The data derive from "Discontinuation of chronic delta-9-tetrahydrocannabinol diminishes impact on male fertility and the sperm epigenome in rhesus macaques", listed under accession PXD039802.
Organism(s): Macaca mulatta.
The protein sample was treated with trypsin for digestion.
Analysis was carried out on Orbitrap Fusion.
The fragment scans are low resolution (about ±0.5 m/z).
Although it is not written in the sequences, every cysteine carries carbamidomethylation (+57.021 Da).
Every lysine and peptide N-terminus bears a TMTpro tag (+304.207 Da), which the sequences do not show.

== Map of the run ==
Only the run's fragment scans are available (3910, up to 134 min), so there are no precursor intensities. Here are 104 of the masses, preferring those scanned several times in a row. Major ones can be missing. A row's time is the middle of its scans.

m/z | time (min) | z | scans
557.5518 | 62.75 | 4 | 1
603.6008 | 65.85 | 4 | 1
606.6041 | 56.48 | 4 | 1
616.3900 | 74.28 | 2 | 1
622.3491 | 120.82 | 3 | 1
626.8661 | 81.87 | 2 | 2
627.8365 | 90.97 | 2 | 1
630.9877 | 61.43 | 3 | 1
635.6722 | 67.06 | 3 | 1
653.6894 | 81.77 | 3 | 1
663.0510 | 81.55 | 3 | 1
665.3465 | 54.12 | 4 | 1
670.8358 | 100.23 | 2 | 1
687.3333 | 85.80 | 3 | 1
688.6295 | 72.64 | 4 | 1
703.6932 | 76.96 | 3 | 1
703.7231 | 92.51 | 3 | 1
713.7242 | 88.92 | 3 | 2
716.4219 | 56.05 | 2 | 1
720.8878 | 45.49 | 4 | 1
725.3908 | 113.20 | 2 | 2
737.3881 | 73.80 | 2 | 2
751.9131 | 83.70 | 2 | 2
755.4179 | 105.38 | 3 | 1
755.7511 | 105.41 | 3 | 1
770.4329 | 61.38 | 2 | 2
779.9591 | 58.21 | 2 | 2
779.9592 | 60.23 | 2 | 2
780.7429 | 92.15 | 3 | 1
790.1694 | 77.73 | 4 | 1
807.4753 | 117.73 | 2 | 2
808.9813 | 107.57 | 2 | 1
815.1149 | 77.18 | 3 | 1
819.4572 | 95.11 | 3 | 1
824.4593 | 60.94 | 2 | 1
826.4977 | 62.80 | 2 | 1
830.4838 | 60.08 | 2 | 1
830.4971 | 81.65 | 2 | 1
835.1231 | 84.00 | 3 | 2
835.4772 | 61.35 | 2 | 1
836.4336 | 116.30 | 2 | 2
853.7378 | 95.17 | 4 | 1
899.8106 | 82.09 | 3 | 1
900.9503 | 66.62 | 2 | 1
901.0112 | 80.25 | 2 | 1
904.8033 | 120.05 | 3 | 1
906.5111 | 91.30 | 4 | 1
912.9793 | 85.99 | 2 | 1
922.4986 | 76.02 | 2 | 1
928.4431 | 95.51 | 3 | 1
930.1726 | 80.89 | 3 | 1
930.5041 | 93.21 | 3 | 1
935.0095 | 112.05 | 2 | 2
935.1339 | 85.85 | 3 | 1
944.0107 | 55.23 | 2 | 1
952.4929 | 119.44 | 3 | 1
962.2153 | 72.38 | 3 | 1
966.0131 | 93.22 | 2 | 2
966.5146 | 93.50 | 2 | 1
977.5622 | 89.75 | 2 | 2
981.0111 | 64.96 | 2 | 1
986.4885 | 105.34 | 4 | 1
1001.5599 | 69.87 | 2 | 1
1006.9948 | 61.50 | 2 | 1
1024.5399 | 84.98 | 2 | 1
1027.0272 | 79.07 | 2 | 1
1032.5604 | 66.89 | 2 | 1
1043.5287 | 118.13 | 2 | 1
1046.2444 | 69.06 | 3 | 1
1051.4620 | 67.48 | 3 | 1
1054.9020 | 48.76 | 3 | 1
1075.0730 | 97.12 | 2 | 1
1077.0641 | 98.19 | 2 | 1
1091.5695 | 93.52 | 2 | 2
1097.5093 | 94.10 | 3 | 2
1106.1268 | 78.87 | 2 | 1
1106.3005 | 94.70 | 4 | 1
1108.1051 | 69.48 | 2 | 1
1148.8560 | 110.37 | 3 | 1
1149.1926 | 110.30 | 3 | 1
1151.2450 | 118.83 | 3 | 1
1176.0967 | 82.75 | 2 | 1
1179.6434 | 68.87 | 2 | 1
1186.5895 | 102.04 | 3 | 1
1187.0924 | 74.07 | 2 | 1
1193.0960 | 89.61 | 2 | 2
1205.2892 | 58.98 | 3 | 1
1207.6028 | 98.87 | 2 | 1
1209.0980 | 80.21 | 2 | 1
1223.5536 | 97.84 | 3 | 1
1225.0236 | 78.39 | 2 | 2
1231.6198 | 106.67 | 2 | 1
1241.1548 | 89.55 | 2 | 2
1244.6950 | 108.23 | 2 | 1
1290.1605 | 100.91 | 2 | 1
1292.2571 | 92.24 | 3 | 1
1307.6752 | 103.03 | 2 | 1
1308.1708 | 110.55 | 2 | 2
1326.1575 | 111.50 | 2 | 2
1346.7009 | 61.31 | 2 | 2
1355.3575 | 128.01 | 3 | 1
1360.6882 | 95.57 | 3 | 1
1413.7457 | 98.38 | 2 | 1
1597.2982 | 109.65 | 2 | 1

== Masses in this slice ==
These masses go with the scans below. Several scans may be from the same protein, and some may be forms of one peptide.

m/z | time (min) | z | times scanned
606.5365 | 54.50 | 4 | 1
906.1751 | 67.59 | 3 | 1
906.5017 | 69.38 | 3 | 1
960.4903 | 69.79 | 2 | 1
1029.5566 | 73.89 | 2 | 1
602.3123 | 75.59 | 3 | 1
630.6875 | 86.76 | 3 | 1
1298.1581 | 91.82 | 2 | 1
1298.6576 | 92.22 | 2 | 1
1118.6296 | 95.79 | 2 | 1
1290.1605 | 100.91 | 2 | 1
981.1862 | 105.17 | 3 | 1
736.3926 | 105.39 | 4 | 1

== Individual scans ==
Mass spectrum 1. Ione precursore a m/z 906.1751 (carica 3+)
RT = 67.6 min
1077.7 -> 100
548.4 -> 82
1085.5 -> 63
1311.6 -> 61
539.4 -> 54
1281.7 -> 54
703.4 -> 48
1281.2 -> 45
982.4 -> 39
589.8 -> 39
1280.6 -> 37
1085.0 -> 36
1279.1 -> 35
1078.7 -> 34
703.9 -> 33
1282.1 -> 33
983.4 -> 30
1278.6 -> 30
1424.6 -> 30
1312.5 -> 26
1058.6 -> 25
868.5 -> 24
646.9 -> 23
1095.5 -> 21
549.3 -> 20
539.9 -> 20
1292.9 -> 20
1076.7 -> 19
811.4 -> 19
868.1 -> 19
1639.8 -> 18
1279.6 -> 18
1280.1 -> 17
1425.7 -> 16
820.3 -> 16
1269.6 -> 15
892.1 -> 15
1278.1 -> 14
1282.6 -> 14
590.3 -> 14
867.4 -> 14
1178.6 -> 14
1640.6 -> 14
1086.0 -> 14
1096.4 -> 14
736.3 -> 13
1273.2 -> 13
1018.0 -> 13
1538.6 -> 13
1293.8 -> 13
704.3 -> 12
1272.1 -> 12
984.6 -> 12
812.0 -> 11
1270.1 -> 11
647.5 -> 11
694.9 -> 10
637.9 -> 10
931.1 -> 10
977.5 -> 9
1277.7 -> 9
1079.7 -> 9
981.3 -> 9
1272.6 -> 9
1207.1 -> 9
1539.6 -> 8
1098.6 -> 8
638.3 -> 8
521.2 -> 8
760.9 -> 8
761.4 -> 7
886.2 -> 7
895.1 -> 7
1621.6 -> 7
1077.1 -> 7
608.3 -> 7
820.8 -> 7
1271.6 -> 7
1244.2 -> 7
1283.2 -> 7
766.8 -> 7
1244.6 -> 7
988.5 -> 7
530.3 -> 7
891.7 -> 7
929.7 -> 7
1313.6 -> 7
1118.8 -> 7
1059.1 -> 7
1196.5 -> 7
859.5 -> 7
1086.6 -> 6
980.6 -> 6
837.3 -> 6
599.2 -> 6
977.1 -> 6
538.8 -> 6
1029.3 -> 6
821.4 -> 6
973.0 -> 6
Peptide candidates:
1) SESQMDITDINTPKPK [secure]
Source protein: Neprilysin (MME, F7H3Y6)
Fragment ions: y2 548.4 | y3 980.6 | y4 1077.7 | y4^2 539.4 | y5 1178.6 | y6 1292.9 | y6^2 646.9 | y10^2 868.5 | y14^2 1098.6 | b2 521.2 | b3 608.3 | b4 736.3 | b5 867.4 | b6 982.4 | b7 1095.5 | b8 1196.5 | b9 1311.6 | b10 1424.6 | b11 1538.6 | b12 1639.8 | b12^2 820.3 | b14^2 1085.5 | y2-H2O 530.3 | b12-H2O 1621.6 | b8-H2O^2 or y5^2 589.8 | y9^2 or b12-H2O^2 811.4 | y2+i 549.3 | b6+i 983.4 | y4+i 1078.7 | b7+i 1096.4 | y6+i 1293.8 | b9+i 1312.5 | b10+i 1425.7 | b11+i 1539.6 | b12+i 1640.6

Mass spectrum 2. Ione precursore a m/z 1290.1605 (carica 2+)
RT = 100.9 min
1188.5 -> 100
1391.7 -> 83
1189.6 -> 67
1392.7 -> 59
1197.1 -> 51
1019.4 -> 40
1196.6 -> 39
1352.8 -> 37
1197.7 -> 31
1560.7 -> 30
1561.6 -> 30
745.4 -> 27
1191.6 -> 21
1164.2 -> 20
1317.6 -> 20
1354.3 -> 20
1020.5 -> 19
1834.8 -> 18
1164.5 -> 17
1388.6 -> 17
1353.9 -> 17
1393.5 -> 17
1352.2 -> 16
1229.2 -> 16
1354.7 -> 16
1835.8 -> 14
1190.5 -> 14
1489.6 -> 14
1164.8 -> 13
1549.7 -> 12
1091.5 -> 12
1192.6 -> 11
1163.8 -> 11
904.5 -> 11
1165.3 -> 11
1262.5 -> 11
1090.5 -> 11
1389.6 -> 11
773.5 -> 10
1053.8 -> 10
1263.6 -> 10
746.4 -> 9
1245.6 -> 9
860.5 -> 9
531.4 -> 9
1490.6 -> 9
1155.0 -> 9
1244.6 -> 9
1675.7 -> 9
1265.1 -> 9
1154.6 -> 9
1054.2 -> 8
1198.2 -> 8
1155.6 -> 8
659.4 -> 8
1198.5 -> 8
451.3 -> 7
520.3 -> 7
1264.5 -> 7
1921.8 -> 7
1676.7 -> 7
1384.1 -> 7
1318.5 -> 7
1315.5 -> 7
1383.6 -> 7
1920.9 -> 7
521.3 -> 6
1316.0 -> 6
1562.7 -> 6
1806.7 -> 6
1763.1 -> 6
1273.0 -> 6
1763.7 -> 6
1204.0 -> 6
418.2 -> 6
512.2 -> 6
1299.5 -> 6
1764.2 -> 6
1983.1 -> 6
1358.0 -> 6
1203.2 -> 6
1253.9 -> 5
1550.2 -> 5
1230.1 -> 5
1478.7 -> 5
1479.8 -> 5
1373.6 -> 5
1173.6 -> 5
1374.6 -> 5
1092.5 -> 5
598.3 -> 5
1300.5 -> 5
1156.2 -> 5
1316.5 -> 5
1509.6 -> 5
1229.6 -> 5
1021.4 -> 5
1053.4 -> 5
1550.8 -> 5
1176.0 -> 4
Peptide candidates:
1) LIQNMDATAEPCADFFK [secure]
Source protein: Neprilysin (MME, F7H3Y6)
Fragment ions: y1 451.3 | y2 598.3 | y4 860.5 | y6 1091.5 | y7 1188.5 | y8 1317.6 | y9 1388.6 | y10 1489.6 | y11 1560.7 | y12 1675.7 | y13 1806.7 | y14 1920.9 | b1 418.2 | b2 531.4 | b3 659.4 | b4 773.5 | b5 904.5 | b6 1019.4 | b7 1090.5 | b8 1191.6 | b9 1262.5 | b10 1391.7 | b14 1834.8 | y8-H2O 1299.5 | b8-H2O 1173.6 | b9-H2O 1244.6 | b9-NH3 1245.6 | b10-H2O 1373.6 | b6+i 1020.5 | y6+i 1092.5 | y7+i 1189.6 | b8+i 1192.6 | b9+i 1263.6 | y8+i 1318.5 | y9+i 1389.6 | b10+i 1392.7 | y10+i 1490.6 | y11+i 1561.6 | y12+i 1676.7 | b14+i 1835.8 | y14+i 1921.8

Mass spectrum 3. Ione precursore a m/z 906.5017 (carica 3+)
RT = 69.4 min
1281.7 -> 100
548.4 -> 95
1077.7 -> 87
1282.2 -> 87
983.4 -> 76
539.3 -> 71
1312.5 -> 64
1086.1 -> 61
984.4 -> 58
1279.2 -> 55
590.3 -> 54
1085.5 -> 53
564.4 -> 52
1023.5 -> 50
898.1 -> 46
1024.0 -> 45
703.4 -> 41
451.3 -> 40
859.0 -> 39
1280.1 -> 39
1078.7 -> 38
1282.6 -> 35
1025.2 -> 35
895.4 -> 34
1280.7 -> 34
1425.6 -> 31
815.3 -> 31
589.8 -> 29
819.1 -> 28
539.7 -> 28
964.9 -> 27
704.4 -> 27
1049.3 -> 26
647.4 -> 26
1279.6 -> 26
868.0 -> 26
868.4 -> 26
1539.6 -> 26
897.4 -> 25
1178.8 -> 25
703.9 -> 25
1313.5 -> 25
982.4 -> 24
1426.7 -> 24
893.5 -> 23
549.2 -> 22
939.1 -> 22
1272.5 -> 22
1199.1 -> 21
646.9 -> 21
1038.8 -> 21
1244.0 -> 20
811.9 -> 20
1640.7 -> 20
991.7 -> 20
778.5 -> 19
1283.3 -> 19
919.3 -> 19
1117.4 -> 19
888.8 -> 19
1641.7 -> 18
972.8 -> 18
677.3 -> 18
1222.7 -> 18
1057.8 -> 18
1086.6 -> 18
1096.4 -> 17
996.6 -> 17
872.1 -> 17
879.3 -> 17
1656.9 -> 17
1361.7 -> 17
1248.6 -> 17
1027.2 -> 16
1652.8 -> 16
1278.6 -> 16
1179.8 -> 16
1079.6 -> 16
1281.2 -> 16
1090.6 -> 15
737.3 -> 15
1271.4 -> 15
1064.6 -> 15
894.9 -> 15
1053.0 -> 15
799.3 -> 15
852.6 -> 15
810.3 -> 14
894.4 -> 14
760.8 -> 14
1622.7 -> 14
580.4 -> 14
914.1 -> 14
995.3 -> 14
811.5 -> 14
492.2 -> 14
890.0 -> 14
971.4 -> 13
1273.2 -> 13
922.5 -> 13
Relative to scan 1, the neutral mass is about 0.98 Da heavier. Shared peaks include scan 1's y2, y4, y4^2, y5 and y6^2.
Peptide candidates:
1) SESQ(deam)MDITDINTPKPK [probable]
Source protein: Neprilysin (MME, F7H3Y6)
Fragment ions: y1 451.3 | y2 548.4 | y4 1077.7 | y4^2 539.3 | y5 1178.8 | y5^2 589.8 | y6^2 646.9 | y8^2 760.8 | y10^2 868.0 | b4 737.3 | b6 983.4 | b7 1096.4 | b9 1312.5 | b10 1425.6 | b11 1539.6 | b12 1640.7 | b14^2 1086.1 | b12-H2O 1622.7 | b3-H2O or b8-H2O^2 590.3 | b12-H2O^2 or y9^2 811.9 | y2+i 549.2 | b6+i 984.4 | y4+i 1078.7 | y5+i 1179.8 | b9+i 1313.5 | b10+i 1426.7 | b12+i 1641.7

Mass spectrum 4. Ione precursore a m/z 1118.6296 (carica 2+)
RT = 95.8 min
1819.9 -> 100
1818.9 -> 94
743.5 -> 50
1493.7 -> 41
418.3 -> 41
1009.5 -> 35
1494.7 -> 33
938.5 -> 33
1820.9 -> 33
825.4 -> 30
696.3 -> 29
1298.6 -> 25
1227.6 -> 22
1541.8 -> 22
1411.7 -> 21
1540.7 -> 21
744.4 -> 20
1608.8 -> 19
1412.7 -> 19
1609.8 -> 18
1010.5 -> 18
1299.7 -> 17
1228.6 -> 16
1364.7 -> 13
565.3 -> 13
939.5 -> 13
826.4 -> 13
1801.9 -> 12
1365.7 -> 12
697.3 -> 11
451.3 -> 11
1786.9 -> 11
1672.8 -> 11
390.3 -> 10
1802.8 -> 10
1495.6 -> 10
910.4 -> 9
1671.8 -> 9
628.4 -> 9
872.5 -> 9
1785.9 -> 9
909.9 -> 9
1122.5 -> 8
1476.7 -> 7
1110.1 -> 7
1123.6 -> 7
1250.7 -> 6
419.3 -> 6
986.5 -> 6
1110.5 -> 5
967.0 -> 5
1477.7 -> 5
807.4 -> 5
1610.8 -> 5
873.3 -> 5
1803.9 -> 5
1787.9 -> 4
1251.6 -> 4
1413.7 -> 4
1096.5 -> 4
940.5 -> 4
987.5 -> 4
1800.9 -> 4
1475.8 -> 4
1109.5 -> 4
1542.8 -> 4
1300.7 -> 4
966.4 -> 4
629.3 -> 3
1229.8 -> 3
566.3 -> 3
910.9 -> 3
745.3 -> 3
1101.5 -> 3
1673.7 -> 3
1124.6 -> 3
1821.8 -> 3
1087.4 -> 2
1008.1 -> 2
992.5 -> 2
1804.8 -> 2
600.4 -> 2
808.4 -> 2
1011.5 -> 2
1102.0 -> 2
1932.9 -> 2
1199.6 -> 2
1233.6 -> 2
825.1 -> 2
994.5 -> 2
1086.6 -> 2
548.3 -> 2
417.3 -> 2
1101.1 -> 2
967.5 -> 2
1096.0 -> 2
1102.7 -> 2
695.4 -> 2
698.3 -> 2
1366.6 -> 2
Peptide candidates:
1) LPIDENQLALEMNK [secure]
Source protein: Neprilysin (MME, F7H3Y6)
Fragment ions: y1 451.3 | y2 565.3 | y3 696.3 | y4 825.4 | y5 938.5 | y6 1009.5 | y7 1122.5 | y8 1250.7 | y9 1364.7 | y10 1493.7 | y11 1608.8 | y13 1818.9 | y13^2 909.9 | b1 418.3 | b3 628.4 | b4 743.5 | b5 872.5 | b6 986.5 | b8 1227.6 | b9 1298.6 | b10 1411.7 | b11 1540.7 | b12 1671.8 | b13 1785.9 | y2-NH3 548.3 | y4-H2O 807.4 | y6-NH3 992.5 | y8-NH3 1233.6 | y10-H2O 1475.8 | y10-NH3 1476.7 | y13-H2O 1800.9 | y13-NH3 1801.9 | b7-H2O 1096.5 | a1 390.3 | a3 600.4 | a7 1086.6 | b1+i 419.3 | y2+i 566.3 | b3+i 629.3 | y3+i 697.3 | b4+i 744.4 | y4+i 826.4 | b5+i 873.3 | y5+i 939.5 | b6+i 987.5 | y6+i 1010.5 | y7+i 1123.6 | b8+i 1228.6 | y8+i 1251.6 | b9+i 1299.7 | y9+i 1365.7 | b10+i 1412.7 | y10-NH3+i 1477.7 | y10+i 1494.7 | b11+i 1541.8 | y11+i 1609.8 | b12+i 1672.8 | b13+i 1786.9 | y13-NH3+i 1802.8 | y13+i 1819.9

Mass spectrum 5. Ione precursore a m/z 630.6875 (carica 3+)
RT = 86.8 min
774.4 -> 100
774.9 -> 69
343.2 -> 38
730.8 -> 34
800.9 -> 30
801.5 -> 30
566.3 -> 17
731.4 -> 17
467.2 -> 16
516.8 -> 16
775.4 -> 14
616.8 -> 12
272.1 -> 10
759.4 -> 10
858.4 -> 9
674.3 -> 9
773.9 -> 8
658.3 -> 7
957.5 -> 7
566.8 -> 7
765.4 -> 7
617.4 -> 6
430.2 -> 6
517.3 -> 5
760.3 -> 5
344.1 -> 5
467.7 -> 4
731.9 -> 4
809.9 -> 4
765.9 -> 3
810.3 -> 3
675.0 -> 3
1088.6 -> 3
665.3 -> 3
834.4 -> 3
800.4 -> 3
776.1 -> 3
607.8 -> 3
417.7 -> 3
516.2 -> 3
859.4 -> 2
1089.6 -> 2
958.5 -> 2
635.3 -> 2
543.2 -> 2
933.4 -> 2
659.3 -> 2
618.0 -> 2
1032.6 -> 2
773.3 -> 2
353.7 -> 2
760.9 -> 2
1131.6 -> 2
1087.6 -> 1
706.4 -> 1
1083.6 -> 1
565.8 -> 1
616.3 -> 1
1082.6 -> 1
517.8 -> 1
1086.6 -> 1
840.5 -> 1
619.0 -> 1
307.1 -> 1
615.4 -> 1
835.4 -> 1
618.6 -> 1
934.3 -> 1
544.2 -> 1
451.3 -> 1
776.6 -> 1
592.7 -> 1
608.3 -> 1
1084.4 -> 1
Peptide candidates:
1) AMGAAQVVVTDLSAPR [probable]
Source protein: Sorbitol dehydrogenase (SORD, F6XVN0)
Fragment ions: y2 272.1 | y3 343.2 | y4 430.2 | y5 543.2 | y6 658.3 | y7 759.4 | y8 858.4 | y9 957.5 | b4 635.3 | b6 834.4 | b7 933.4 | b7^2 467.2 | b8 1032.6 | b8^2 516.8 | b9 1131.6 | b9^2 566.3 | b10^2 616.8 | b11^2 674.3 | b12^2 730.8 | b13^2 774.4 | b14^2 809.9 | b10-H2O^2 607.8 | b11-H2O^2 665.3 | b13-H2O^2 765.4 | b14-H2O^2 800.9 | y6+i 659.3 | y7+i 760.3 | b6+i 835.4 | y8+i 859.4 | b7+i 934.3 | y9+i 958.5

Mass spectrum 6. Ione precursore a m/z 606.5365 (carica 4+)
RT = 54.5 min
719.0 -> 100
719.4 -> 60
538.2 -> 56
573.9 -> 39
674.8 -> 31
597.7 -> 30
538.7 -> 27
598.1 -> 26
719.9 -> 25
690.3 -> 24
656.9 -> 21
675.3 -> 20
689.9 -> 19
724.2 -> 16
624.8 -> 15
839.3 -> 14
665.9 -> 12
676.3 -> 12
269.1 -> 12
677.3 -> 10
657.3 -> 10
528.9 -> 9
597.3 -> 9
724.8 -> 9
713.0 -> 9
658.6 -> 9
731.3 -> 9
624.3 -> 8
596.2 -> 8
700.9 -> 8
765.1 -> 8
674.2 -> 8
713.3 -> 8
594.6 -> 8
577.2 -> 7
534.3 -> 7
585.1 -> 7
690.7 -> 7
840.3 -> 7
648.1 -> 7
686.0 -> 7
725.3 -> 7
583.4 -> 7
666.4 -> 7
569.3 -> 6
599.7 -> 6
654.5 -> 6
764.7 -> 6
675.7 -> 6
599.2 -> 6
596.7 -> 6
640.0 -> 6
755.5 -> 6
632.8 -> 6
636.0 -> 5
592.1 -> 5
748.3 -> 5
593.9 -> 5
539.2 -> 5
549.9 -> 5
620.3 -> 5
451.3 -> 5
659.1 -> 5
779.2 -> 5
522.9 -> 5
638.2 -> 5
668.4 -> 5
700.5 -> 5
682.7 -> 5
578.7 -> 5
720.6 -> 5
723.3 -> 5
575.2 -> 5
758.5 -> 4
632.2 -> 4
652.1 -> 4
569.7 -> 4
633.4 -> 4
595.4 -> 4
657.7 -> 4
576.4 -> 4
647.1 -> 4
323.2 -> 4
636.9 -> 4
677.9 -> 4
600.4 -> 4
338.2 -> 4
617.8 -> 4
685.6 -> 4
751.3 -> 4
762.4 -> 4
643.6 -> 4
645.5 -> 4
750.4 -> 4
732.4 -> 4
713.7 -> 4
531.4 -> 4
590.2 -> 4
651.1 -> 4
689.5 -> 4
Peptide candidates:
1) MHSVGICGSDVHYWEEGR [probable]
Source protein: Sorbitol dehydrogenase (SORD, F6XVN0)
Fragment ions: y6 839.3 | y8^2 538.2 | y9^2 596.2 | b8^2 573.9 | b10^2 674.8 | b11^2 724.8 | b10-H2O^2 665.9 | y6+i 840.3

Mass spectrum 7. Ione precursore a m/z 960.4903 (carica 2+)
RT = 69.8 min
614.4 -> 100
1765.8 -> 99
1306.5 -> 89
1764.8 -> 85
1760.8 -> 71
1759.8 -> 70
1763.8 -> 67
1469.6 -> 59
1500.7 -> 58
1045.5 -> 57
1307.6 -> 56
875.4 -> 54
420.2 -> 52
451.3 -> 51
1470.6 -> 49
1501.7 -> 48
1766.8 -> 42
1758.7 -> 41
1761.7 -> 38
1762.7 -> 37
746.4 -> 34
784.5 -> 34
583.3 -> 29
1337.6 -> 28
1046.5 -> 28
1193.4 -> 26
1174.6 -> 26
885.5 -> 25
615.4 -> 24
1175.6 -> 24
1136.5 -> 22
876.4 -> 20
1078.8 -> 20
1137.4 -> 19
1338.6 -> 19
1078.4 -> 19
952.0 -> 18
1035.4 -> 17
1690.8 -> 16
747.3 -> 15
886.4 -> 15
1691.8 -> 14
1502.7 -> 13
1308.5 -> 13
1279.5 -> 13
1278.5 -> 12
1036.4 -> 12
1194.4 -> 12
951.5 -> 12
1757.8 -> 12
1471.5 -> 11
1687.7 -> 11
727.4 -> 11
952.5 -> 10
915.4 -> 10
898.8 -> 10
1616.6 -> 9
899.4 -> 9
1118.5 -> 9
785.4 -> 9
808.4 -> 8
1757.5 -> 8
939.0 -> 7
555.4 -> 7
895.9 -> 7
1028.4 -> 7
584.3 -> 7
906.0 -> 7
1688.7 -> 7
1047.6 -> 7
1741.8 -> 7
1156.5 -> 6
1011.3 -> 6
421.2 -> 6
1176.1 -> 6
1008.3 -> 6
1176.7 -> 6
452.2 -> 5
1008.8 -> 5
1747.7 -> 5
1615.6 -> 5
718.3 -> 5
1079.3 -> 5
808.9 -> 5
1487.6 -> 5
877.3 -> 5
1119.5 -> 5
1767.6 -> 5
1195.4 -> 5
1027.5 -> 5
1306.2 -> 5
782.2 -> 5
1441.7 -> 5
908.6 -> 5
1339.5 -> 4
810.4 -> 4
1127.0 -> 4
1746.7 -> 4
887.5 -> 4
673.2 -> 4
Peptide candidates:
1) DYYECTGIYK [secure]
Source protein: Neprilysin (MME, F7H3Y6)
Fragment ions: y1 451.3 | y2 614.4 | y3 727.4 | y4 784.5 | y5 885.5 | y6 1045.5 | y7 1174.6 | y8 1337.6 | y9 1500.7 | b1 420.2 | b2 583.3 | b3 746.4 | b4 875.4 | b5 1035.4 | b6 1136.5 | b7 1193.4 | b8 1306.5 | b9 1469.6 | y6-H2O 1027.5 | y6-NH3 1028.4 | y7-H2O 1156.5 | b6-H2O 1118.5 | a2 555.4 | a3 718.3 | a9 1441.7 | prec-H2O^2 951.5 | b1+i 421.2 | y1+i 452.2 | b2+i 584.3 | y2+i 615.4 | b3+i 747.3 | y4+i 785.4 | b4+i 876.4 | y5+i 886.4 | b5+i 1036.4 | y6+i 1046.5 | b6+i 1137.4 | y7+i 1175.6 | b7+i 1194.4 | b8+i 1307.6 | y8+i 1338.6 | b9+i 1470.6 | y9+i 1501.7

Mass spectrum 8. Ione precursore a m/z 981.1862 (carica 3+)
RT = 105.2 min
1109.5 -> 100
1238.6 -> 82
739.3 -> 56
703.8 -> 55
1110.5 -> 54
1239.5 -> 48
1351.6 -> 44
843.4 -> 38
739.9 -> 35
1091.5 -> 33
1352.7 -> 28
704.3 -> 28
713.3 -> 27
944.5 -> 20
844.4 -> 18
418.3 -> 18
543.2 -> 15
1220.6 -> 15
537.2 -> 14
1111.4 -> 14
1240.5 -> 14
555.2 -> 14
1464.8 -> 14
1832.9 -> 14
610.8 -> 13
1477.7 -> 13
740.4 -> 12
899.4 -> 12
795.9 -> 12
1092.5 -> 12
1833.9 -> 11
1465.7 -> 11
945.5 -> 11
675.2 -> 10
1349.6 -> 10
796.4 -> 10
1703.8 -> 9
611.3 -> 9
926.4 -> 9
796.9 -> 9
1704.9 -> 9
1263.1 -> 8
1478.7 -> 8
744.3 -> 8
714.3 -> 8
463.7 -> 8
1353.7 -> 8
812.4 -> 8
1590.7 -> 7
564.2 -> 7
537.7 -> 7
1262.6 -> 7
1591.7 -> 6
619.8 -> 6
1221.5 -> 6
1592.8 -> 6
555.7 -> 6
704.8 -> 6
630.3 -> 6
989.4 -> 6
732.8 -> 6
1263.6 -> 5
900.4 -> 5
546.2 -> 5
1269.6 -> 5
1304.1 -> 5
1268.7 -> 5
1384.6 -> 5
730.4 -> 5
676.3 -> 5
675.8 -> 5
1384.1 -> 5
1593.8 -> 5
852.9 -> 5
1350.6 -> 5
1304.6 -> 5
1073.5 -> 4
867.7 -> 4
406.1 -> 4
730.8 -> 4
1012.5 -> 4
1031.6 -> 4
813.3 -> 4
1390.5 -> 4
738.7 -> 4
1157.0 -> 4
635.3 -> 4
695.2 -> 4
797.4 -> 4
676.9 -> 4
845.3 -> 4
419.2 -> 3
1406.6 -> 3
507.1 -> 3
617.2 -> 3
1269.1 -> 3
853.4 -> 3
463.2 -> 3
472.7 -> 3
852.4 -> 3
Peptide candidates:
1) LPDNVTFEEGALIEPLSVGIHACR [secure]
Source protein: Sorbitol dehydrogenase (SORD, F6XVN0)
Fragment ions: y3 406.1 | y4 543.2 | y6 713.3 | y7 812.4 | y8 899.4 | y9 1012.5 | y10 1109.5 | y10^2 555.2 | y11 1238.6 | y11^2 619.8 | y12 1351.6 | y13 1464.8 | y13^2 732.8 | y23^2 1263.1 | b1 418.3 | b3 630.3 | b4 744.3 | b5 843.4 | b6 944.5 | b7 1091.5 | b8 1220.6 | b9 1349.6 | b9^2 675.2 | b10 1406.6 | b10^2 703.8 | b11 1477.7 | b11^2 739.3 | b12 1590.7 | b12^2 795.9 | b13 1703.8 | b14 1832.9 | b21^2 1268.7 | b22^2 1304.1 | b23^2 1384.1 | y6-H2O 695.2 | b7-H2O 1073.5 | b8^2 or y11-H2O^2 610.8 | b6-H2O or y17^2 926.4 | b1+i 419.2 | y6+i 714.3 | y7+i 813.3 | b5+i 844.4 | y8+i 900.4 | b6+i 945.5 | y10+i 1110.5 | y11+i 1239.5 | b9+i 1350.6 | y12+i 1352.7 | y13+i 1465.7 | b11+i 1478.7 | b12+i 1591.7 | b13+i 1704.9 | b14+i 1833.9

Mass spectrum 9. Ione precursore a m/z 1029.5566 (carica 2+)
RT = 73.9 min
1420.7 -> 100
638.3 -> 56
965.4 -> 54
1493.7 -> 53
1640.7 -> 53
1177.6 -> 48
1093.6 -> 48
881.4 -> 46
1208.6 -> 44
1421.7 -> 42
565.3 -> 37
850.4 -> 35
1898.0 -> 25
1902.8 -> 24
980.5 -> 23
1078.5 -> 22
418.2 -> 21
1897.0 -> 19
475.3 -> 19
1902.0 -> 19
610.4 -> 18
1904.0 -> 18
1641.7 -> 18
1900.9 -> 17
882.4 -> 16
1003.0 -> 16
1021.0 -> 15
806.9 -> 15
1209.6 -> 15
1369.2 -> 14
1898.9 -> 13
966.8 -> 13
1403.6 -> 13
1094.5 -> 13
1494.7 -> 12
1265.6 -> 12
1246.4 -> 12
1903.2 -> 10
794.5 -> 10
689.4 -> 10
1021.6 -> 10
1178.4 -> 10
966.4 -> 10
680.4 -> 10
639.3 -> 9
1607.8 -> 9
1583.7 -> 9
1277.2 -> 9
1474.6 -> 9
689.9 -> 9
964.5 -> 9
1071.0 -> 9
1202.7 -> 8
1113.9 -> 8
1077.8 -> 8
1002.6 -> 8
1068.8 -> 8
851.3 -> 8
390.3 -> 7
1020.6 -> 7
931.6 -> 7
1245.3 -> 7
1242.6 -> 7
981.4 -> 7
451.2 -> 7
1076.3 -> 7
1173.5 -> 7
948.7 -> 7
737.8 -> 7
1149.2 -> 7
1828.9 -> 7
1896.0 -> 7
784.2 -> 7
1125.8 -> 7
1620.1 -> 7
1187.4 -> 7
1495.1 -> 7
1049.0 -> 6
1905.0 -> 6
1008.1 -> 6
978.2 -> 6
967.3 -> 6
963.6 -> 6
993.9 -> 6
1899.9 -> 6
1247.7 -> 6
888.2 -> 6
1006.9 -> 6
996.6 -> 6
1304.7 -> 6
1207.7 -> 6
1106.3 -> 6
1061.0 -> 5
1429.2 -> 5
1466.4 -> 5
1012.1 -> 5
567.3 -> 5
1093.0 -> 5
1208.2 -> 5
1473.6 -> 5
Peptide candidates:
1) IGYPDDIVSNDNK [secure]
Source protein: Neprilysin (MME, F7H3Y6)
Fragment ions: y1 451.2 | y2 565.3 | y3 680.4 | y4 794.5 | y5 881.4 | y6 980.5 | y7 1093.6 | y8 1208.6 | y10 1420.7 | y11 1583.7 | y12 1640.7 | b1 418.2 | b2 475.3 | b3 638.3 | b5 850.4 | b6 965.4 | b7 1078.5 | b8 1177.6 | b11 1493.7 | b12 1607.8 | y10-NH3 1403.6 | a1 390.3 | a3 610.4 | prec-H2O^2 1020.6 | b3+i 639.3 | b5+i 851.3 | y5+i 882.4 | b6+i 966.4 | y6+i 981.4 | y7+i 1094.5 | b8+i 1178.4 | y8+i 1209.6 | y10+i 1421.7 | b11+i 1494.7 | y12+i 1641.7

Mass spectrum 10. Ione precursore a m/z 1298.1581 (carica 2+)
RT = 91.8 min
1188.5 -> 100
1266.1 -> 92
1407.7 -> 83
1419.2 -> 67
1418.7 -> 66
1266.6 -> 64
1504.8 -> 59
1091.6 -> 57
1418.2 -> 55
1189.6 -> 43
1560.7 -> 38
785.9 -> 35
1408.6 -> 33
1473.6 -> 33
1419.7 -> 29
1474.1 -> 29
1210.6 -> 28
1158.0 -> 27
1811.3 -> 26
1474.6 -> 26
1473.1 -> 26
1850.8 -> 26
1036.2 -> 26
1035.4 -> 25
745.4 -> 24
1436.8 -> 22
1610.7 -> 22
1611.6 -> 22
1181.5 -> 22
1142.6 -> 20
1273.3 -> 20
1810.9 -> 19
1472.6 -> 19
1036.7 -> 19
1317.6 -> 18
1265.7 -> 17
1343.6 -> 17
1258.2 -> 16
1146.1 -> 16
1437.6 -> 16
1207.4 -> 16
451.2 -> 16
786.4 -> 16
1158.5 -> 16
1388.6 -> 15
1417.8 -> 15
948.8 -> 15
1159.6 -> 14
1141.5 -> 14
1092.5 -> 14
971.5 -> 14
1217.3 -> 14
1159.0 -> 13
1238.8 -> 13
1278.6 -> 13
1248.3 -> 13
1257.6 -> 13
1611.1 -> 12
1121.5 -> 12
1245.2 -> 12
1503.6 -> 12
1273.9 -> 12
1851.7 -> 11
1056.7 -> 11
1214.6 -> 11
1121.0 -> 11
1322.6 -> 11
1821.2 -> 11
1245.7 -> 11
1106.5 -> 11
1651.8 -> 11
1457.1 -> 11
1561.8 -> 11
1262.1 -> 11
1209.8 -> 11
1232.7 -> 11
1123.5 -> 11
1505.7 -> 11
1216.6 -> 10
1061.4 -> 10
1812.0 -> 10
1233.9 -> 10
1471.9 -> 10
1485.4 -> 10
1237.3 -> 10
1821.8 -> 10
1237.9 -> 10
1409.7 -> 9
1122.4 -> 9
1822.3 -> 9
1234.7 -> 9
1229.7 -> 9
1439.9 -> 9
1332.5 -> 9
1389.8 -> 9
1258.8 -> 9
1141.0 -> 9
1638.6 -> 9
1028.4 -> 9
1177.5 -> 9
Relative to scan 2, the neutral mass is about 16.00 Da heavier. Shared peaks include that scan's y1, y6, y7, y8, y9 and y11. Moved by the same mass: that scan's b6 to 1035.4, b7 to 1106.5, b9 to 1278.6, b10 to 1407.7, b14 to 1850.8.
Peptide candidates:
1) LIQNM(ox)DATAEPCADFFK [secure]
Source protein: Neprilysin (MME, F7H3Y6)
Fragment ions: y1 451.2 | y6 1091.6 | y7 1188.5 | y8 1317.6 | y9 1388.6 | y11 1560.7 | b6 1035.4 | b7 1106.5 | b9 1278.6 | b10 1407.7 | b11 1504.8 | b14 1850.8 | y10-NH3 1472.6 | y6+i 1092.5 | y7+i 1189.6 | y9+i 1389.8 | b10+i 1408.6 | b11+i 1505.7 | y11+i 1561.8 | b14+i 1851.7

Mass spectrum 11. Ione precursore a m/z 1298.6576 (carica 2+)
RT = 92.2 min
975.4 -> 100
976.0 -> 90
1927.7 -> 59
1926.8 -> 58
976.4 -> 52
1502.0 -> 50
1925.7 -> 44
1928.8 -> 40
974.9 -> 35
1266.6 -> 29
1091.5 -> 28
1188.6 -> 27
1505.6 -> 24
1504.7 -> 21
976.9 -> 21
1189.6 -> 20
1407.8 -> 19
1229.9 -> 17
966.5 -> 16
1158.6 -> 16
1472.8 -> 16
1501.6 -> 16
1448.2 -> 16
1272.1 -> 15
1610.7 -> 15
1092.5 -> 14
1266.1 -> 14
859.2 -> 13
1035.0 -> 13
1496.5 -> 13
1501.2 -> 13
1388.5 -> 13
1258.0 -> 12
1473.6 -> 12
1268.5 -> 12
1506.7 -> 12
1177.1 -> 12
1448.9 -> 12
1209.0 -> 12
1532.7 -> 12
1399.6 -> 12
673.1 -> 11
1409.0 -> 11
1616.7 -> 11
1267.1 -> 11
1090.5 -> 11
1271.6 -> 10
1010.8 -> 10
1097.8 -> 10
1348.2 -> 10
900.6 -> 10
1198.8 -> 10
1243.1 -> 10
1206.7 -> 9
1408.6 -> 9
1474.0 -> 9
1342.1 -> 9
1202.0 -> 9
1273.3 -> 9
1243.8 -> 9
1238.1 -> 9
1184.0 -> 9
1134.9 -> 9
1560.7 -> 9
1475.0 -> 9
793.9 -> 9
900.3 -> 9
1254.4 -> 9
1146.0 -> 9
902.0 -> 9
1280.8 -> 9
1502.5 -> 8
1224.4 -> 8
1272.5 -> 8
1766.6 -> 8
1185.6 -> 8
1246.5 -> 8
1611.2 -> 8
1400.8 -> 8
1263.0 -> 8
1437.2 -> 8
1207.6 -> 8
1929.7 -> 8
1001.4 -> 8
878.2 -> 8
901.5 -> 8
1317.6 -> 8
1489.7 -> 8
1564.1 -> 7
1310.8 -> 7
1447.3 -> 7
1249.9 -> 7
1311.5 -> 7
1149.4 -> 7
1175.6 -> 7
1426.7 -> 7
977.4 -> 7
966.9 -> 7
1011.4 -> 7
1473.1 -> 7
Peptide candidates:
1) LIQNM(ox)DATAEPCADFFK with an M+1 precursor [uncertain]
Source protein: Neprilysin (MME, F7H3Y6), if the peptide is right
Fragment ions: y6 1091.5 | y7 1188.6 | y8 1317.6 | y9 1388.5 | y10 1489.7 | y11 1560.7 | b10 1407.8 | b11 1504.7 | y6+i 1092.5 | b10+i 1408.6 | b11+i 1505.6

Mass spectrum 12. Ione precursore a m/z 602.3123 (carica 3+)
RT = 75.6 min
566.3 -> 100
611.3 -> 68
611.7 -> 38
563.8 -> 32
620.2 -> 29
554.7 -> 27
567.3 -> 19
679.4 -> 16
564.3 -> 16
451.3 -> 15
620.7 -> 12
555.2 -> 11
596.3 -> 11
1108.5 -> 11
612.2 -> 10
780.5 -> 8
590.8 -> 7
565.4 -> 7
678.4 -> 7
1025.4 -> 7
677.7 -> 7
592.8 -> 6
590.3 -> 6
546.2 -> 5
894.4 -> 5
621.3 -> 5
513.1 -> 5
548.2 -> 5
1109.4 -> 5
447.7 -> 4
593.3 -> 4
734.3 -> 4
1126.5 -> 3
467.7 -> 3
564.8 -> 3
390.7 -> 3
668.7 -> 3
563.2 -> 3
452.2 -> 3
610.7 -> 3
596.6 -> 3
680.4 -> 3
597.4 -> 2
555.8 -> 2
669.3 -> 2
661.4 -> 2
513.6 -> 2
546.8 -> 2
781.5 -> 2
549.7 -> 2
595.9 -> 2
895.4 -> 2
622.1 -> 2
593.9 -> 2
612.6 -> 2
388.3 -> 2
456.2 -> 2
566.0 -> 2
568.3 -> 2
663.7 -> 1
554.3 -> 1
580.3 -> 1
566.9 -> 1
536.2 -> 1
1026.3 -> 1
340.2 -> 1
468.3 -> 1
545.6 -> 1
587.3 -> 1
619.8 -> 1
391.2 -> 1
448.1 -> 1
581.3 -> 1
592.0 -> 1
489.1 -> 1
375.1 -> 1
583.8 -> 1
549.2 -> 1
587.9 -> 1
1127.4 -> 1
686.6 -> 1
Peptide candidates:
1) WENCMTIDK [secure]
Source protein: Alpha-L-fucosidase (EGK_15287, G7MQ76)
Fragment ions: y1 451.3 | y2 566.3 | y3 679.4 | y4 780.5 | y4^2 390.7 | y7^2 593.3 | b3 734.3 | b4 894.4 | b5 1025.4 | b6 1126.5 | b6^2 563.8 | b7^2 620.7 | b8^2 677.7 | y2-H2O 548.2 | y3-H2O 661.4 | b6-H2O 1108.5 | b6-H2O^2 554.7 | b7-H2O^2 611.3 | b8-H2O^2 668.7 | prec-H2O^3 596.3 | y1+i 452.2 | y2-H2O+i 549.2 | y3+i 680.4 | y4+i 781.5 | b4+i 895.4 | b5+i 1026.3 | b6-H2O+i 1109.4 | b6+i 1127.4

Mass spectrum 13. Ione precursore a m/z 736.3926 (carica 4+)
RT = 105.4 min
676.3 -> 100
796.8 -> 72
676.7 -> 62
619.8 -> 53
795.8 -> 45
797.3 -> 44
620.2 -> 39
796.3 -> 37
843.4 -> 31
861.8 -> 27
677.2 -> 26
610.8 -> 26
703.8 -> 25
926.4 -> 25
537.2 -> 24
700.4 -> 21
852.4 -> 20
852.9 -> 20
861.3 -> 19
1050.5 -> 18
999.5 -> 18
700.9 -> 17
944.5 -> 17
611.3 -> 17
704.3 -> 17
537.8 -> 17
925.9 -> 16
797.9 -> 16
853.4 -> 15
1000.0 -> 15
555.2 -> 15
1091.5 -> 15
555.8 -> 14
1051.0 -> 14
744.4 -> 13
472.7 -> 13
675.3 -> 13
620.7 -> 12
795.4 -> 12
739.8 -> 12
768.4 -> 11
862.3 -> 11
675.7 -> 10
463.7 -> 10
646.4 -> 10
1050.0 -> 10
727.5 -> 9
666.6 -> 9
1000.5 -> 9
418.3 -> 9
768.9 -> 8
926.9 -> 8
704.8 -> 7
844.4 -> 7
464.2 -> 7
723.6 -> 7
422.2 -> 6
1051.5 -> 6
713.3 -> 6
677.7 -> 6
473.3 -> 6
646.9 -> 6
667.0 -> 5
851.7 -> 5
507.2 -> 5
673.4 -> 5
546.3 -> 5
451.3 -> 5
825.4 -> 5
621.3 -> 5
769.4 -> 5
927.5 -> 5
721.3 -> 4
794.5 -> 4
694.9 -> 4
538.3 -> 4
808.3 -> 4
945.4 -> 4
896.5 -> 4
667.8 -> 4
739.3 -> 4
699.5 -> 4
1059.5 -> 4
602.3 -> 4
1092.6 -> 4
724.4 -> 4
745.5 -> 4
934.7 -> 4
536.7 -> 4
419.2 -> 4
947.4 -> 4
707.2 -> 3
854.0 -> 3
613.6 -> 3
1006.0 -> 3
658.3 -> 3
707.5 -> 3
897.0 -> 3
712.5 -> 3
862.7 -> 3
Peptide candidates:
1) LPDNVTFEEGALIEPLSVGIHACR with an M+1 precursor [secure]
Source protein: Sorbitol dehydrogenase (SORD, F6XVN0)
Fragment ions: y6 713.3 | y11^2 619.8 | y12^2 676.3 | y14^2 768.4 | y15^2 796.8 | y16^2 861.8 | y17^2 925.9 | y18^2 999.5 | y19^2 1050.0 | b1 418.3 | b4 744.4 | b5 843.4 | b6 944.5 | b12^2 795.8 | b13^2 or y16-H2O^2 852.4 | b7 or y10-H2O 1091.5 | b4+i 745.5 | b5+i 844.4 | b6+i 945.4

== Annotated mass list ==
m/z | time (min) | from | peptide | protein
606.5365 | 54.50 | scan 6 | MHSVGICGSDVHYWEEGR | SORD
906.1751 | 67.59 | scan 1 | SESQMDITDINTPKPK | MME
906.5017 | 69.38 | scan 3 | SESQ(deam)MDITDINTPKPK | MME
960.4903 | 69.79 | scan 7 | DYYECTGIYK | MME
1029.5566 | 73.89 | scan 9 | IGYPDDIVSNDNK | MME
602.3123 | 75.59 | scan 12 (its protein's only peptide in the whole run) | WENCMTIDK | Alpha-L-fucosidase (G7MQ76) (rests on one peptide)
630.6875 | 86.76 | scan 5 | AMGAAQVVVTDLSAPR | SORD
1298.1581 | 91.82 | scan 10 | LIQNM(ox)DATAEPCADFFK | MME
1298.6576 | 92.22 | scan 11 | LIQNM(ox)DATAEPCADFFK with an M+1 precursor (uncertain) | MME, if the peptide is right
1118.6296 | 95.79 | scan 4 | LPIDENQLALEMNK | MME
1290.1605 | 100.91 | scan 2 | LIQNMDATAEPCADFFK | MME
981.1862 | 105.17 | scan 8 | LPDNVTFEEGALIEPLSVGIHACR | SORD
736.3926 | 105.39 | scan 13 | LPDNVTFEEGALIEPLSVGIHACR with an M+1 precursor | SORD

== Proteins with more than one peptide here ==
- Scans 1, 2, 3, 4, 7, 9 and 10: 5 peptides of Neprilysin (MME, F7H3Y6). These scans cover residues 4-19, 69-85, 230-239, 262-275 and 480-492 of its 750 residues. Scan 11 may belong here too.
- Scans 5, 6, 8 and 13: 3 peptides of Sorbitol dehydrogenase (SORD, F6XVN0). These scans cover residues 39-56, 143-166 and 194-209 of its 357 residues.